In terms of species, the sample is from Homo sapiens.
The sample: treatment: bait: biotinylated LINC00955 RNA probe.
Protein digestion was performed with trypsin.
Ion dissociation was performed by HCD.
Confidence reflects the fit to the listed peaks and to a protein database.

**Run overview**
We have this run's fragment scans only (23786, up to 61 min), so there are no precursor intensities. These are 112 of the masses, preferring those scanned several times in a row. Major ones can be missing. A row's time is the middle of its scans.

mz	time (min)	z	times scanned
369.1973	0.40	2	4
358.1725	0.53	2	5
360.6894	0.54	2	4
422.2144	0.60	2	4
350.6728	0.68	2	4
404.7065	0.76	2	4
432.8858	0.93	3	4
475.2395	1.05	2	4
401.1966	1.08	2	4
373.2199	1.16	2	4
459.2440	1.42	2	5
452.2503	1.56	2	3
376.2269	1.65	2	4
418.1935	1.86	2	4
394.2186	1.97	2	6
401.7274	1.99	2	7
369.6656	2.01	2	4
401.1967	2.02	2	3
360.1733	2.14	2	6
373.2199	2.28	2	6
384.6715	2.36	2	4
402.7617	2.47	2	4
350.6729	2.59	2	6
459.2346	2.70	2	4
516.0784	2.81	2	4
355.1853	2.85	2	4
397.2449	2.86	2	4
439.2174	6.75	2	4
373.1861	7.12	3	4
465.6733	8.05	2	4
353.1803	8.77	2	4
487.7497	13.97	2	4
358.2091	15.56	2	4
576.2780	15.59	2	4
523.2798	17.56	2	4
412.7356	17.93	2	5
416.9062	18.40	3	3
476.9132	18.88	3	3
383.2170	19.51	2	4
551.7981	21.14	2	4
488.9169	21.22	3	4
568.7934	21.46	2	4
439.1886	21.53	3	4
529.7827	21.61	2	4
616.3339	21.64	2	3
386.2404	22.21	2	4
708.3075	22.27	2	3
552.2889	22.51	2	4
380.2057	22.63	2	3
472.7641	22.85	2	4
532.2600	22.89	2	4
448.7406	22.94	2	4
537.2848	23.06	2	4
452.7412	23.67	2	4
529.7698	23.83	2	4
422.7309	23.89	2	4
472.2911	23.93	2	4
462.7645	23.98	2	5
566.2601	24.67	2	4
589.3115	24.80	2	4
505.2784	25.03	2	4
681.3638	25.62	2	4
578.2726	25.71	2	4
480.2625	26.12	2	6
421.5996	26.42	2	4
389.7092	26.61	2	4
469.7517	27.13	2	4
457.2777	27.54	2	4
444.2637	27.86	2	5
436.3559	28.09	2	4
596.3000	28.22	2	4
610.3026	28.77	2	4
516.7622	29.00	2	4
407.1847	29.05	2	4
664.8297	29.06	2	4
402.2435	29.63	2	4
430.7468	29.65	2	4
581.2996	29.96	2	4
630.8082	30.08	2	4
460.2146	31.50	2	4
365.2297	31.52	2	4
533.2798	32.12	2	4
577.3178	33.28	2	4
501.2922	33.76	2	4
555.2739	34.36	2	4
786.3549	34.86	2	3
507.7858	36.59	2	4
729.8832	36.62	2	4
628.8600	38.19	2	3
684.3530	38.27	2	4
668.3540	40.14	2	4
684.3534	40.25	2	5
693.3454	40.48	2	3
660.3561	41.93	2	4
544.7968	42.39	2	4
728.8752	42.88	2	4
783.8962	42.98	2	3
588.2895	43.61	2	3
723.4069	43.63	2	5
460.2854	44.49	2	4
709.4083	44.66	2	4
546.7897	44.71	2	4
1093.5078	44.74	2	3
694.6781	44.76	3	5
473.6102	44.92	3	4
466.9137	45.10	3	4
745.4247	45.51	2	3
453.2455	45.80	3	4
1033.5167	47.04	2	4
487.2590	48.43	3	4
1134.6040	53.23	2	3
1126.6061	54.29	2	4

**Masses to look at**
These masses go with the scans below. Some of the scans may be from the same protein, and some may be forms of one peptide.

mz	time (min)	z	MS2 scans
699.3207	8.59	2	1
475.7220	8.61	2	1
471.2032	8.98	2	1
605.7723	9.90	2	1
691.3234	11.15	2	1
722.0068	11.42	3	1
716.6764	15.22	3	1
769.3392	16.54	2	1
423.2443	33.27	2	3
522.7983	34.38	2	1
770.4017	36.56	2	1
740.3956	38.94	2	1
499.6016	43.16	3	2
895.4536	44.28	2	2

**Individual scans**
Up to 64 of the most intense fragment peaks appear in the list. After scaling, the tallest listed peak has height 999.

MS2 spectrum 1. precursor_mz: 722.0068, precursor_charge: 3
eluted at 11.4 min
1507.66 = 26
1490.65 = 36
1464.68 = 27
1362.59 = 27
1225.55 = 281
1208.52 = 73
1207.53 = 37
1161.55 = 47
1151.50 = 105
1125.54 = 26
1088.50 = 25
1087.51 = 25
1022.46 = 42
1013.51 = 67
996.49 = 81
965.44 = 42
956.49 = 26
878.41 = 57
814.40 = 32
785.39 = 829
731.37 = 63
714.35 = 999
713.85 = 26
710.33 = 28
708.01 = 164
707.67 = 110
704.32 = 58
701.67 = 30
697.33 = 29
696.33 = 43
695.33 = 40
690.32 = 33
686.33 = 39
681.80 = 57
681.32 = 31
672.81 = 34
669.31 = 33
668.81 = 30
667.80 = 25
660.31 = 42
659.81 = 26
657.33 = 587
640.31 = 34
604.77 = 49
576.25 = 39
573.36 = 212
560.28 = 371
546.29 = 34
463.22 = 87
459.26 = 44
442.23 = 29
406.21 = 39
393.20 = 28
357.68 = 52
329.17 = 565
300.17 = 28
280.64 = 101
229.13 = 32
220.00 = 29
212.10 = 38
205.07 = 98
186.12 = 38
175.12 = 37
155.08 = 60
Leading candidate: KTTQSGQM(+15.99)SGEGK(+43.01)AGPPGGSSR [good]
From: Cleavage and polyadenylation specificity factor subunit 6 (CPSF6, Q16630)
Peak annotations: 155.08 int GP; 175.12 y1+; 212.10 int PGG; 229.13 int GK(+43.01); 280.64 y6++; 300.17 int GK(+43.01)A; 329.17 y7++; 357.68 y8++; 393.20 y9++; 406.21 y4+; 442.23 b4-NH3+; 459.26 b4+; 463.22 y5+; 546.29 b5+; 560.28 y6+; 576.25 b11++; 604.77 b12++; 640.31 y7-NH3+; 657.33 y7+; 681.80 b13-NH3++; 690.32 b13++; 697.33 y8-NH3+; 714.35 y8+; 731.37 b7+; 785.39 y9+; 814.40 b8-CH4SO+; 878.41 b8+; 956.49 y10+; 965.44 b9+; 996.49 y11-NH3+; 1013.51 y11+; 1022.46 b10+; 1087.51 b11-CH4SO+; 1088.50 b11-CH4SO+ 13C; 1125.54 y12-NH3+; 1151.50 b11+; 1208.52 b12+; 1362.59 b13-NH3+; 1490.65 b15-NH3+

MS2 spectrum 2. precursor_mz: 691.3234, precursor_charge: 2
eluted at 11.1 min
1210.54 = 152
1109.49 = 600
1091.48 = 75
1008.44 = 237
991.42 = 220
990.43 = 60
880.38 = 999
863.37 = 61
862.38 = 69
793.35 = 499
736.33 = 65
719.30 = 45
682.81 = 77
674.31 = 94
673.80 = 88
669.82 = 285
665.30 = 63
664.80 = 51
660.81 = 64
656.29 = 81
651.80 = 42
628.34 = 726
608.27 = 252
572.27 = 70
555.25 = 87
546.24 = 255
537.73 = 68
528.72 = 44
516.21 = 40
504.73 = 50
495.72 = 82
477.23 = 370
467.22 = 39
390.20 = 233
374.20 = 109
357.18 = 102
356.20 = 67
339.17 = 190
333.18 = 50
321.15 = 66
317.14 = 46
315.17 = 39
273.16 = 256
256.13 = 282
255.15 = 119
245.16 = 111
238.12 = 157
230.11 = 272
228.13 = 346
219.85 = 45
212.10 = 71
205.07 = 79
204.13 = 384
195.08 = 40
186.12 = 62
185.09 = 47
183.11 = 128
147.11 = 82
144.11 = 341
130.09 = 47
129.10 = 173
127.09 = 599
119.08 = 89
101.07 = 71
Leading candidate: K(+43.01)TTQSGQMSGEGK [good]
From: Cleavage and polyadenylation specificity factor subunit 6 (CPSF6, Q16630)
Peak annotations: 101.07 imm(Q); 129.10 y1-H2O+; 130.09 y1-NH3+; 144.11 a1+; 147.11 y1+; 186.12 y2-H2O+; 204.13 y2+; 212.10 int TQ-H2O; 230.11 int TQ; 245.16 a2+; 255.15 b2-H2O+; 256.13 b2-NH3+; 273.16 b2+; 315.17 y3-H2O+; 317.14 int TQS; 333.18 y3+; 356.20 b3-H2O+; 357.18 b3-NH3+; 374.20 b3+; 390.20 y4+; 477.23 y5+; 495.72 y10-H2O++; 504.73 y10++; 546.24 y11-H2O++; 555.25 y11++; 572.27 b5-NH3+; 608.27 y6+; 682.81 prec-NH3++; 719.30 y7-NH3+; 736.33 y7+; 793.35 y8+; 862.38 y9-H2O+; 880.38 y9+; 990.43 y10-H2O+; 991.42 y10-NH3+; 1008.44 y10+; 1091.48 y11-H2O+; 1109.49 y11+; 1210.54 y12+

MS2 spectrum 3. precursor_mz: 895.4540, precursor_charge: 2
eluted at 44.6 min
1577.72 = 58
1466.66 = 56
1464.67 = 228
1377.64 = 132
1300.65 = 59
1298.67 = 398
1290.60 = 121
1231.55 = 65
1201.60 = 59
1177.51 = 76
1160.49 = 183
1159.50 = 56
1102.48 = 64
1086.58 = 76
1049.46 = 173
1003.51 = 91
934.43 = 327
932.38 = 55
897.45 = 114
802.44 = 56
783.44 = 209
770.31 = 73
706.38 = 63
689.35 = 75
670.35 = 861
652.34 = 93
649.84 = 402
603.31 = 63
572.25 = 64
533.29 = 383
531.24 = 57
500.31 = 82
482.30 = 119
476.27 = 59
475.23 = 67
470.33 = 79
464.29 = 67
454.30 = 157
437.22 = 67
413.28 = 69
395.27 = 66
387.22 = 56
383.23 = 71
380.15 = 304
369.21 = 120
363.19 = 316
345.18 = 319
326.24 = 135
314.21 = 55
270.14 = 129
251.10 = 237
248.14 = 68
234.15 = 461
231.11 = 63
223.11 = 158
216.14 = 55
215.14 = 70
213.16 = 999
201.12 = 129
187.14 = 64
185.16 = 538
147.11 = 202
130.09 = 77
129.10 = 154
Leading candidate: VLISSLQDC(+47.98)LHGIESK [good]
From: Cleavage and polyadenylation specificity factor subunit 6 (CPSF6, Q16630)
Peak annotations: 129.10 y1-H2O+; 130.09 y1-NH3+; 147.11 y1+; 185.16 a2+; 201.12 int IS; 213.16 b2+; 216.14 y2-H2O+; 234.15 y2+; 314.21 int LIS; 326.24 b3+; 345.18 y3-H2O+; 363.19 y3+; 395.27 b4-H2O+; 413.28 b4+; 437.22 int HGIE; 476.27 y4+; 482.30 b5-H2O+; 500.31 b5+; 533.29 y5+; 652.34 y6-H2O+; 670.35 y6+; 783.44 y7+; 934.43 y8+; 1049.46 y9+; 1159.50 y10-H2O+; 1160.49 y10-NH3+; 1177.51 y10+; 1290.60 y11+; 1377.64 y12+; 1464.67 y13+

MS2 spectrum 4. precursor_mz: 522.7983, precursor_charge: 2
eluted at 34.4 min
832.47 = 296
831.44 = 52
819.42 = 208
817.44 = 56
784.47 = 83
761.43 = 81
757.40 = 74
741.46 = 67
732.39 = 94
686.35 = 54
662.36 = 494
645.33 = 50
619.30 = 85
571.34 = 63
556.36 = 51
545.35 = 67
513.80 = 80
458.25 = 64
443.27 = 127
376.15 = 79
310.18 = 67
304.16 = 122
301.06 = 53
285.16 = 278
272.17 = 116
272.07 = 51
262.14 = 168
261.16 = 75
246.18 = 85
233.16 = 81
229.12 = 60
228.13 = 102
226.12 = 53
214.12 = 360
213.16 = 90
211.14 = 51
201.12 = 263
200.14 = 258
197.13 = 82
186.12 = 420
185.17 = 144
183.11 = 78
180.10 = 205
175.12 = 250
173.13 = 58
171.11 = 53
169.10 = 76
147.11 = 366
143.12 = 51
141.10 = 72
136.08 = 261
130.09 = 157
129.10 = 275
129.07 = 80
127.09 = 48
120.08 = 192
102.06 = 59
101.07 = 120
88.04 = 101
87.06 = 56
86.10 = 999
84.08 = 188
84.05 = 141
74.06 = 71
Leading candidate: LM(+15.99)DLLPK(+43.01)R [tentative]
From: Cleavage and polyadenylation specificity factor subunit 6 (CPSF6, Q16630), if the peptide is right
Peak annotations: 86.10 imm(L/I); 88.04 imm(D); 175.12 y1+; 197.13 b2-CH4SO+; 376.15 b3+; 443.27 y3+; 513.80 prec-H2O++; 556.36 y4+; 784.47 y6+

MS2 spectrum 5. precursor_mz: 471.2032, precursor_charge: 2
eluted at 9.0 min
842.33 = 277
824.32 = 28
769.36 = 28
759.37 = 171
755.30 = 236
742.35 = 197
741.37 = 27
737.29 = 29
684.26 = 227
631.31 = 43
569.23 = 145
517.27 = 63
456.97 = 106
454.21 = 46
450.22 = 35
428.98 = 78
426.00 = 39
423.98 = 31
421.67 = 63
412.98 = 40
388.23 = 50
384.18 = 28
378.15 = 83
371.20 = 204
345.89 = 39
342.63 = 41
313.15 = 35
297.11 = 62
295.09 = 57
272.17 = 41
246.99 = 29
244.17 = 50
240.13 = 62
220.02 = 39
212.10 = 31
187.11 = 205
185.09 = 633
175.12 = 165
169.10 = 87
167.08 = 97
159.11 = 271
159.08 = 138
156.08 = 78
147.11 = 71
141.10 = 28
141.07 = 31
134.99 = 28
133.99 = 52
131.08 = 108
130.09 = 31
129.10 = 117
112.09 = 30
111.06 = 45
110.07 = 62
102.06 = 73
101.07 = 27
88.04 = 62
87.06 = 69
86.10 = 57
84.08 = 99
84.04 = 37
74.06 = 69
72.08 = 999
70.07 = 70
Leading candidate: VSADDRC(+47.98)K [good]
From: Cleavage and polyadenylation specificity factor subunit 6 (CPSF6, Q16630)
Peak annotations: 72.08 imm(V); 84.08 imm(K-NH3); 88.04 imm(D); 112.09 imm(R-NH3); 129.10 y1-H2O+; 130.09 y1-NH3+; 131.08 int SA-CO; 141.07 int SA-H2O; 147.11 y1+; 159.08 int SA; 159.11 a2+; 169.10 b2-H2O+; 187.11 b2+; 240.13 b3-H2O+; 342.63 y5++; 378.15 y6++; 421.67 y7++; 454.21 y3+; 569.23 y4+; 684.26 y5+; 737.29 y6-H2O+; 755.30 y6+; 824.32 y7-H2O+; 842.33 y7+

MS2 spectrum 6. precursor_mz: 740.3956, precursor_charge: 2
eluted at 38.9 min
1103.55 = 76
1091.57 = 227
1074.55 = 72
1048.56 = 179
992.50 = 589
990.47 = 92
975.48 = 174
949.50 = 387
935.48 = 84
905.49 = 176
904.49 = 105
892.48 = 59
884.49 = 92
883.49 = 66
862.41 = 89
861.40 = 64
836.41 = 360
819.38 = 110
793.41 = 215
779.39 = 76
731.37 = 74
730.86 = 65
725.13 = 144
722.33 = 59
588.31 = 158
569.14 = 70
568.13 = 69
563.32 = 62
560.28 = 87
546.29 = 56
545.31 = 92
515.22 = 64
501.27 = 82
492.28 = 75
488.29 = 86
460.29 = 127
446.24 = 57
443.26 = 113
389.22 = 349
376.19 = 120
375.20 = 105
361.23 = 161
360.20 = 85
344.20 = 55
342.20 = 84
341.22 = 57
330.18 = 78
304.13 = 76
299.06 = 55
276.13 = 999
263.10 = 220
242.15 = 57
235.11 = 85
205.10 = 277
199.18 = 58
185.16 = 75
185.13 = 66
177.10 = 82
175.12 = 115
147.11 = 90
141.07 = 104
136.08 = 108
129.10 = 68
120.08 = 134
Leading candidate: GFALVGVGSEASSK(+43.01)K [good]
From: Cleavage and polyadenylation specificity factor subunit 6 (CPSF6, Q16630)
Peak annotations: 120.08 imm(F); 129.10 y1-H2O+; 147.11 y1+; 177.10 a2+; 185.13 int AL; 205.10 b2+; 276.13 b3+; 341.22 int ALVG; 361.23 a4+; 389.22 b4+; 460.29 a5+; 488.29 b5+; 492.28 y4+; 545.31 b6+; 546.29 y11++; 563.32 y5+; 779.39 y7+; 819.38 y8-NH3+; 836.41 y8+; 935.48 y9+; 975.48 y10-NH3+; 992.50 y10+; 1074.55 y11-NH3+; 1091.57 y11+

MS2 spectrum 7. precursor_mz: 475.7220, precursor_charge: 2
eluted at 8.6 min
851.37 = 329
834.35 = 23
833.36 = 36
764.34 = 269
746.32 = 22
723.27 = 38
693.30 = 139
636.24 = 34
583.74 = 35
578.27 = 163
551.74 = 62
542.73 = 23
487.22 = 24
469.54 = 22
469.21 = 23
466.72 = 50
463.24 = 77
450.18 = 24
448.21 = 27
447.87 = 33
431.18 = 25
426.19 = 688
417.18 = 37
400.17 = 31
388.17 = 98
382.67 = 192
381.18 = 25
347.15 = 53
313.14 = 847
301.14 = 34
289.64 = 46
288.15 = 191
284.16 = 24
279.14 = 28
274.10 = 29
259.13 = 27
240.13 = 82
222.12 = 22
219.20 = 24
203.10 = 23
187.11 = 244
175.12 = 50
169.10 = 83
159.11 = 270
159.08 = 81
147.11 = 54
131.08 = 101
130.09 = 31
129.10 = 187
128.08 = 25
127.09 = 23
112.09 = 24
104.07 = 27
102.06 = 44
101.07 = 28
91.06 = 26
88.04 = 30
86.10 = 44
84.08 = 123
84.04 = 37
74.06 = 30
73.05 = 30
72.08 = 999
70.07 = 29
Relative to scan 5, the neutral mass is about 9.04 Da heavier. Recurring here: scan 5's b2+ and y1+. Shifted by that mass, divided by the ion's charge: that scan's y3+ to 463.24, y4+ to 578.27, y5+ to 693.30, y5++ to 347.15, y6+ to 764.34.
Leading candidate: VSADDRC(+57.02)K [firm]
From: Cleavage and polyadenylation specificity factor subunit 6 (CPSF6, Q16630)
Peak annotations: 72.08 imm(V); 84.08 imm(K-NH3); 88.04 imm(D); 112.09 imm(R-NH3); 129.10 y1-H2O+; 130.09 y1-NH3+; 131.08 int SA-CO; 147.11 y1+; 159.08 int SA; 159.11 a2+; 169.10 b2-H2O+; 187.11 b2+; 240.13 b3-H2O+; 274.10 int SAD; 289.64 y4++; 347.15 y5++; 382.67 y6++; 417.18 y7-H2O++; 426.19 y7++; 463.24 y3+; 466.72 prec-H2O++; 578.27 y4+; 693.30 y5+; 746.32 y6-H2O+; 764.34 y6+; 833.36 y7-H2O+; 834.35 y7-NH3+; 851.37 y7+

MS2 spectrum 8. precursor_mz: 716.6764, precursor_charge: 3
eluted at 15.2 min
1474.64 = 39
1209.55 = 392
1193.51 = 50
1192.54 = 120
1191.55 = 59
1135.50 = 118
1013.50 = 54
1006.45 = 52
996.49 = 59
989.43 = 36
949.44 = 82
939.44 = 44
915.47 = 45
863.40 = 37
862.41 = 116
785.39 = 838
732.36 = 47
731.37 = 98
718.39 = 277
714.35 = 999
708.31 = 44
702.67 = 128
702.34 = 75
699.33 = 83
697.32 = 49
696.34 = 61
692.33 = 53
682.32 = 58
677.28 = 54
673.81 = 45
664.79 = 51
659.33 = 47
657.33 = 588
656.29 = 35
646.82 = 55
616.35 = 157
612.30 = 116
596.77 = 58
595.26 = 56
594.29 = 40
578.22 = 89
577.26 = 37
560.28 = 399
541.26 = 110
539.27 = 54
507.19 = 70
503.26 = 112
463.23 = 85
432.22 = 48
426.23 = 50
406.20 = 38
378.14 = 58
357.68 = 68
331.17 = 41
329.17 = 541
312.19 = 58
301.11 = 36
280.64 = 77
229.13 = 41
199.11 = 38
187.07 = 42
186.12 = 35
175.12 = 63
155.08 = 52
Relative to scan 1, the neutral mass is about 15.99 Da lighter. The peaks in common include scan 1's y5+, y6+, y6++, y7+, y7++, y8+, y8++ and y9+. Shifted by that mass: scan 1's b8+ to 862.41, b9+ to 949.44, b10+ to 1006.45, b11+ to 1135.50, b12+ to 1192.54.
Leading candidate: KTTQSGQMSGEGK(+43.01)AGPPGGSSR [good]
From: Cleavage and polyadenylation specificity factor subunit 6 (CPSF6, Q16630)
Peak annotations: 155.08 int GP; 175.12 y1+; 187.07 int GE; 229.13 int GK(+43.01); 280.64 y6++; 329.17 y7++; 331.17 y3-H2O+; 357.68 y8++; 406.20 y4+; 463.23 y5+; 560.28 y6+; 596.77 b12++; 657.33 y7+; 673.81 b13-NH3++; 682.32 b13++; 696.34 y8-H2O+; 697.32 y8-NH3+; 714.35 y8+; 731.37 b7+; 785.39 y9+; 862.41 b8+; 863.40 b18-NH3++; 949.44 b9+; 989.43 b10-NH3+; 996.49 y11-NH3+; 1006.45 b10+; 1135.50 b11+; 1192.54 b12+

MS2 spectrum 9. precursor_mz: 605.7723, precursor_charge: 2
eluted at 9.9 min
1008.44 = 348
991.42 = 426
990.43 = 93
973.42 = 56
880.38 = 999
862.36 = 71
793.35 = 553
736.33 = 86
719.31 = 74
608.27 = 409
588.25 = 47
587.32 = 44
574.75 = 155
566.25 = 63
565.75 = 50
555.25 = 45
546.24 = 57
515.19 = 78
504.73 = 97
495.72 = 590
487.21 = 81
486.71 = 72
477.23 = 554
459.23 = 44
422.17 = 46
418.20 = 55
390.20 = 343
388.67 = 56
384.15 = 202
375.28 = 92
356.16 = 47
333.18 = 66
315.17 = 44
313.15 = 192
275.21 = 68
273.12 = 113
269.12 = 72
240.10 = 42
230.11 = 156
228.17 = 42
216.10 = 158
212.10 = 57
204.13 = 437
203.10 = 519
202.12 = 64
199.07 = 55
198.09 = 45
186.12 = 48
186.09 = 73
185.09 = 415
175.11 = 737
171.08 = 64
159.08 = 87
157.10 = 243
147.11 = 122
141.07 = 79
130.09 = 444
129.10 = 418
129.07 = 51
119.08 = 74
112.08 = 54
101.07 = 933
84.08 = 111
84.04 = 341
Relative to scan 2, the neutral mass is about 171.10 Da lighter. Recurring here: that scan's y5+, y6+, y7+, y8+, y9+, y10+, y10++ and y11++. Shifted by that mass: that scan's b3+ to 203.10 (b2+ here).
Leading candidate: TTQSGQMSGEGK [firm]
From: Cleavage and polyadenylation specificity factor subunit 6 (CPSF6, Q16630)
Peak annotations: 84.04 imm(E-H2O); 84.08 imm(K-NH3); 101.07 imm(Q); 129.10 y1-H2O+; 130.09 y1-NH3+; 147.11 y1+; 175.11 a2+; 185.09 b2-H2O+; 186.09 int GQ; 186.12 y2-H2O+; 198.09 int QS-H2O; 202.12 int TQ-CO; 203.10 b2+; 204.13 y2+; 212.10 int TQ-H2O; 216.10 int QS; 230.11 int TQ; 273.12 int QSG; 313.15 b3-H2O+; 315.17 y3-H2O+; 333.18 y3+; 388.67 y8-NH3++; 390.20 y4+; 418.20 b4+; 477.23 y5+; 495.72 y10-H2O++; 504.73 y10++; 546.24 y11-H2O++; 555.25 y11++; 608.27 y6+; 719.31 y7-NH3+; 736.33 y7+; 793.35 y8+; 862.36 y9-H2O+; 880.38 y9+; 990.43 y10-H2O+; 991.42 y10-NH3+; 1008.44 y10+

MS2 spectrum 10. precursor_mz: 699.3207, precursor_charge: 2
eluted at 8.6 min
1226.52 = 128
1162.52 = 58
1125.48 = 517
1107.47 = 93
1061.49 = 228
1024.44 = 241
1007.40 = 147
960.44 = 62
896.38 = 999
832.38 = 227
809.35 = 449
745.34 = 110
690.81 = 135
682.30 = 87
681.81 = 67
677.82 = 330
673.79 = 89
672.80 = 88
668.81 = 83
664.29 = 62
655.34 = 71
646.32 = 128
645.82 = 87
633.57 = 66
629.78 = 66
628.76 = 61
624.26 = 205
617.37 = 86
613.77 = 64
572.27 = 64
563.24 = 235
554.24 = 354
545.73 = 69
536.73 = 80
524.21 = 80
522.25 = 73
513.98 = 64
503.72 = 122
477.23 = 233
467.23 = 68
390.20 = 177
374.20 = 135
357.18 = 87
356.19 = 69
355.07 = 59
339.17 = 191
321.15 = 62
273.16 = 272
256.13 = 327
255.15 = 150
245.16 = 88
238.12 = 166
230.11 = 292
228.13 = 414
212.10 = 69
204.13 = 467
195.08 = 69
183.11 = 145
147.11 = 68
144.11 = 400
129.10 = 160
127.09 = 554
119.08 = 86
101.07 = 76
Compared with scan 2, the neutral mass is about 15.99 Da heavier. The peaks in common include scan 2's b2+, b3+, y1+, y2+, y4+ and y5+. Moved by the same mass: that scan's y6+ to 624.26, y8+ to 809.35, y9+ to 896.38, y10+ to 1024.44, y11+ to 1125.48.
Leading candidate: K(+43.01)TTQSGQM(+15.99)SGEGK [good]
From: Cleavage and polyadenylation specificity factor subunit 6 (CPSF6, Q16630)
Peak annotations: 101.07 imm(Q); 129.10 y1-H2O+; 144.11 a1+; 147.11 y1+; 204.13 y2+; 212.10 int TQ-H2O; 230.11 int TQ; 245.16 a2+; 255.15 b2-H2O+; 256.13 b2-NH3+; 273.16 b2+; 356.19 b3-H2O+; 357.18 b3-NH3+; 374.20 b3+; 390.20 y4+; 477.23 y5+; 503.72 y10-H2O++; 554.24 y11-H2O++; 563.24 y11++; 572.27 b5-NH3+; 613.77 y12++; 624.26 y6+; 646.32 b6+; 690.81 prec-NH3++; 745.34 y8-CH4SO+; 809.35 y8+; 832.38 y9-CH4SO+; 896.38 y9+; 960.44 y10-CH4SO+; 1007.40 y10-NH3+; 1024.44 y10+; 1061.49 y11-CH4SO+; 1107.47 y11-H2O+; 1125.48 y11+; 1226.52 y12+

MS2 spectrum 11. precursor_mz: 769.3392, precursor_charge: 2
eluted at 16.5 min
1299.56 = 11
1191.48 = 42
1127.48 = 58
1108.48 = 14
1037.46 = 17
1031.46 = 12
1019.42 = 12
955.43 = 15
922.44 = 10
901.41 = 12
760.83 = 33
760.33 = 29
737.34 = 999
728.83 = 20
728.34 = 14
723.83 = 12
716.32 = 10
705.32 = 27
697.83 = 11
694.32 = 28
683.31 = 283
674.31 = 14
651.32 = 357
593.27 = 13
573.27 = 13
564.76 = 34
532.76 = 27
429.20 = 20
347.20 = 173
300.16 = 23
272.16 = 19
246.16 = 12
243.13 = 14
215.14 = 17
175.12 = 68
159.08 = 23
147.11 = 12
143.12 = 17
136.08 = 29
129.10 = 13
Leading candidate: GDYGPPGREM(+15.99)DTAR [fair] or GDYGPP(+15.99)GREMDTAR [speculative]
These differ only in where the modification sits.
From: Cleavage and polyadenylation specificity factor subunit 6 (CPSF6, Q16630)
Peak annotations for the leading candidate: 136.08 imm(Y); 175.12 y1+; 246.16 y2+; 347.20 y3+; 564.76 y10-NH3++; 573.27 y10++; 593.27 y11-NH3++; 651.32 y12-CH4SO++; 674.31 y12-H2O++; 683.31 y12++; 737.34 prec-CH4SO++; 760.33 prec-H2O++; 760.83 prec-NH3++; 1031.46 y9-NH3+; 1127.48 b11-CH4SO+; 1191.48 b11+; 1299.56 b13-CH4SO+

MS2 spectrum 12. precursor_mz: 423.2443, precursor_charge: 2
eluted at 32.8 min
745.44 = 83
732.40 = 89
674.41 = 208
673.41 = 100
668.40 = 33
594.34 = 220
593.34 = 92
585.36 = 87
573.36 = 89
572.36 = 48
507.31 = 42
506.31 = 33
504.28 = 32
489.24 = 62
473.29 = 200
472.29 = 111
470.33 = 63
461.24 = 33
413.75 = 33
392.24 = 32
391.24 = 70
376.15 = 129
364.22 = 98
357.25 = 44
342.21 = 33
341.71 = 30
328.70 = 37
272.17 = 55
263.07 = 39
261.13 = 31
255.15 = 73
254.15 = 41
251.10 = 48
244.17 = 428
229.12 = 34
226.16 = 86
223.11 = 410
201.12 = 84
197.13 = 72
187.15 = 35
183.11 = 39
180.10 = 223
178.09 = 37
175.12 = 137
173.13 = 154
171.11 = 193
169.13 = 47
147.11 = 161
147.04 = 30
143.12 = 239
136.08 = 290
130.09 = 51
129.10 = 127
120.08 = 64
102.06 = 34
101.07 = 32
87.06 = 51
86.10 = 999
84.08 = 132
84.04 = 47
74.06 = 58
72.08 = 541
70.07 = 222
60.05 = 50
Leading candidate: LM(+15.99)DLLPK [firm]
From: Cleavage and polyadenylation specificity factor subunit 6 (CPSF6, Q16630) (or a close relative)
Peak annotations: 70.07 imm(P); 84.08 imm(K-NH3); 86.10 imm(L/I); 129.10 y1-H2O+; 130.09 y1-NH3+; 147.11 y1+; 197.13 b2-CH4SO+; 226.16 y2-H2O+; 244.17 y2+; 261.13 b2+; 357.25 y3+; 376.15 b3+; 391.24 prec-CH4SO++; 461.24 a4+; 470.33 y4+; 489.24 b4+; 585.36 y5+; 668.40 y6-CH4SO+; 732.40 y6+

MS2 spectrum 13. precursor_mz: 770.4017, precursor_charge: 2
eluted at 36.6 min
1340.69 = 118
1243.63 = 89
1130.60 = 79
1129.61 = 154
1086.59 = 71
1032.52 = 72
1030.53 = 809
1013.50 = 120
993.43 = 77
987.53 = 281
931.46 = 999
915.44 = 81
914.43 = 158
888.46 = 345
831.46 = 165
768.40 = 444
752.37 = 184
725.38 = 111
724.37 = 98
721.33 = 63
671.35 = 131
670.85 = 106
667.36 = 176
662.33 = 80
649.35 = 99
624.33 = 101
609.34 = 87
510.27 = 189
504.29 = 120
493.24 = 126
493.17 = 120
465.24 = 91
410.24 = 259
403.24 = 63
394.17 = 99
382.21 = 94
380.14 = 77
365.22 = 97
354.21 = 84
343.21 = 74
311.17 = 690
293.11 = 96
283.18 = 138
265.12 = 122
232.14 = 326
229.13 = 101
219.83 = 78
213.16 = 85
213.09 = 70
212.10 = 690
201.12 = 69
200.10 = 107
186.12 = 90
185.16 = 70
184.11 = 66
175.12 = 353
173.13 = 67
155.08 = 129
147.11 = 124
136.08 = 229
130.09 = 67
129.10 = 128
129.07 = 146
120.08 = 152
Leading candidate: GAAPNVVYTYTGK(+43.01)R [good]
From: Cleavage and polyadenylation specificity factor subunit 6 (CPSF6, Q16630)
Peak annotations: 129.07 b2+; 136.08 imm(Y); 175.12 y1+; 184.11 int PN-CO; 200.10 b3+; 212.10 int PN; 265.12 int YT; 311.17 int PNV; 394.17 b5-NH3+; 403.24 y3+; 410.24 int PNVV; 493.24 b6-NH3+; 504.29 y4+; 510.27 b6+; 609.34 b7+; 649.35 y5-H2O+; 662.33 y11-NH3++; 667.36 y5+; 670.85 y11++; 671.35 y11++ 13C; 768.40 y6+; 914.43 y7-NH3+; 931.46 y7+; 1013.50 y8-NH3+; 1030.53 y8+; 1129.61 y9+; 1243.63 y10+; 1340.69 y11+

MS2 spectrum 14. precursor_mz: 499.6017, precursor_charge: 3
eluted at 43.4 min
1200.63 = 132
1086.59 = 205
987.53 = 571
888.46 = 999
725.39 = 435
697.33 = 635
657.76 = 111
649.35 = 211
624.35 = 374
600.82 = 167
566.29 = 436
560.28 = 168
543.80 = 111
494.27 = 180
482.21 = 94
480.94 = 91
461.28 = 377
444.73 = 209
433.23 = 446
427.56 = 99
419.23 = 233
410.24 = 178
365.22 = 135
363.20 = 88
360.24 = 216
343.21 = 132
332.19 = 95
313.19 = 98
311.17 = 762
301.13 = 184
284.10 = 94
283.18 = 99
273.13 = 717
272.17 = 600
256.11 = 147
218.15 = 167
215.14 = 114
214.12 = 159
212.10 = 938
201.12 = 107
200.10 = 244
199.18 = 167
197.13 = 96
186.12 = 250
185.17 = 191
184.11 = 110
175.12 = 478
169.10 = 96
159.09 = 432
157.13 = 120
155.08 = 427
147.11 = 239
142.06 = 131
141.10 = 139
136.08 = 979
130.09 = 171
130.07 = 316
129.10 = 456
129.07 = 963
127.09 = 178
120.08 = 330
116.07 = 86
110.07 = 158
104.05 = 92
Relative to scan 13, the neutral mass is about 43.01 Da lighter. Recurring here: that scan's b2+, b3+ and y1+. Moved by the same mass: scan 13's y3+ to 360.24, y4+ to 461.28, y5+ to 624.35, y6+ to 725.39, y7+ to 888.46.
Leading candidate: GAAPNVVYTYTGKR [firm]
From: Cleavage and polyadenylation specificity factor subunit 6 (CPSF6, Q16630)
Peak annotations: 129.07 b2+; 136.08 imm(Y); 175.12 y1+; 200.10 b3+; 311.17 int PNV; 313.19 int NVV; 343.21 y3-NH3+; 360.24 y3+; 363.20 y6++; 410.24 int PNVV; 433.23 y11+++; 444.73 y7++; 461.28 y4+; 494.27 y8++; 543.80 y9++; 600.82 y10++; 624.35 y5+; 649.35 y11++; 725.39 y6+; 888.46 y7+; 987.53 y8+; 1086.59 y9+; 1200.63 y10+

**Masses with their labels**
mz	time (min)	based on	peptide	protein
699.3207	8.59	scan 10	K(+43.01)TTQSGQM(+15.99)SGEGK	CPSF6
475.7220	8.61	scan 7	VSADDRC(+57.02)K	CPSF6
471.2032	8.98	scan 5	VSADDRC(+47.98)K	CPSF6
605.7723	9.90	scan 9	TTQSGQMSGEGK	CPSF6
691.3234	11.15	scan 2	K(+43.01)TTQSGQMSGEGK	CPSF6
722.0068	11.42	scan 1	KTTQSGQM(+15.99)SGEGK(+43.01)AGPPGGSSR	CPSF6
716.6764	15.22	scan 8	KTTQSGQMSGEGK(+43.01)AGPPGGSSR	CPSF6
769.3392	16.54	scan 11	GDYGPPGREM(+15.99)DTAR (site uncertain)	CPSF6
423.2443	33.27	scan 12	LM(+15.99)DLLPK	CPSF6 (or a close relative)
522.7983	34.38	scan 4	LM(+15.99)DLLPK(+43.01)R (uncertain)	CPSF6, if the peptide is right
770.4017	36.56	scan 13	GAAPNVVYTYTGK(+43.01)R	CPSF6
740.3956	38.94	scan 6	GFALVGVGSEASSK(+43.01)K	CPSF6
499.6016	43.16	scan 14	GAAPNVVYTYTGKR	CPSF6
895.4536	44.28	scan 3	VLISSLQDC(+47.98)LHGIESK	CPSF6

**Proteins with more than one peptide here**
- Scans 1, 2, 3, 5, 6, 7, 8, 9, 10, 11, 12, 13 and 14: 9 peptides of Cleavage and polyadenylation specificity factor subunit 6 (CPSF6, Q16630). These scans cover residues 67-80, 125-146, 173-194, 393-406 and 460-483 of its 551 residues. 1 of the peptides could also come from a close relative. Scan 4 may belong here too.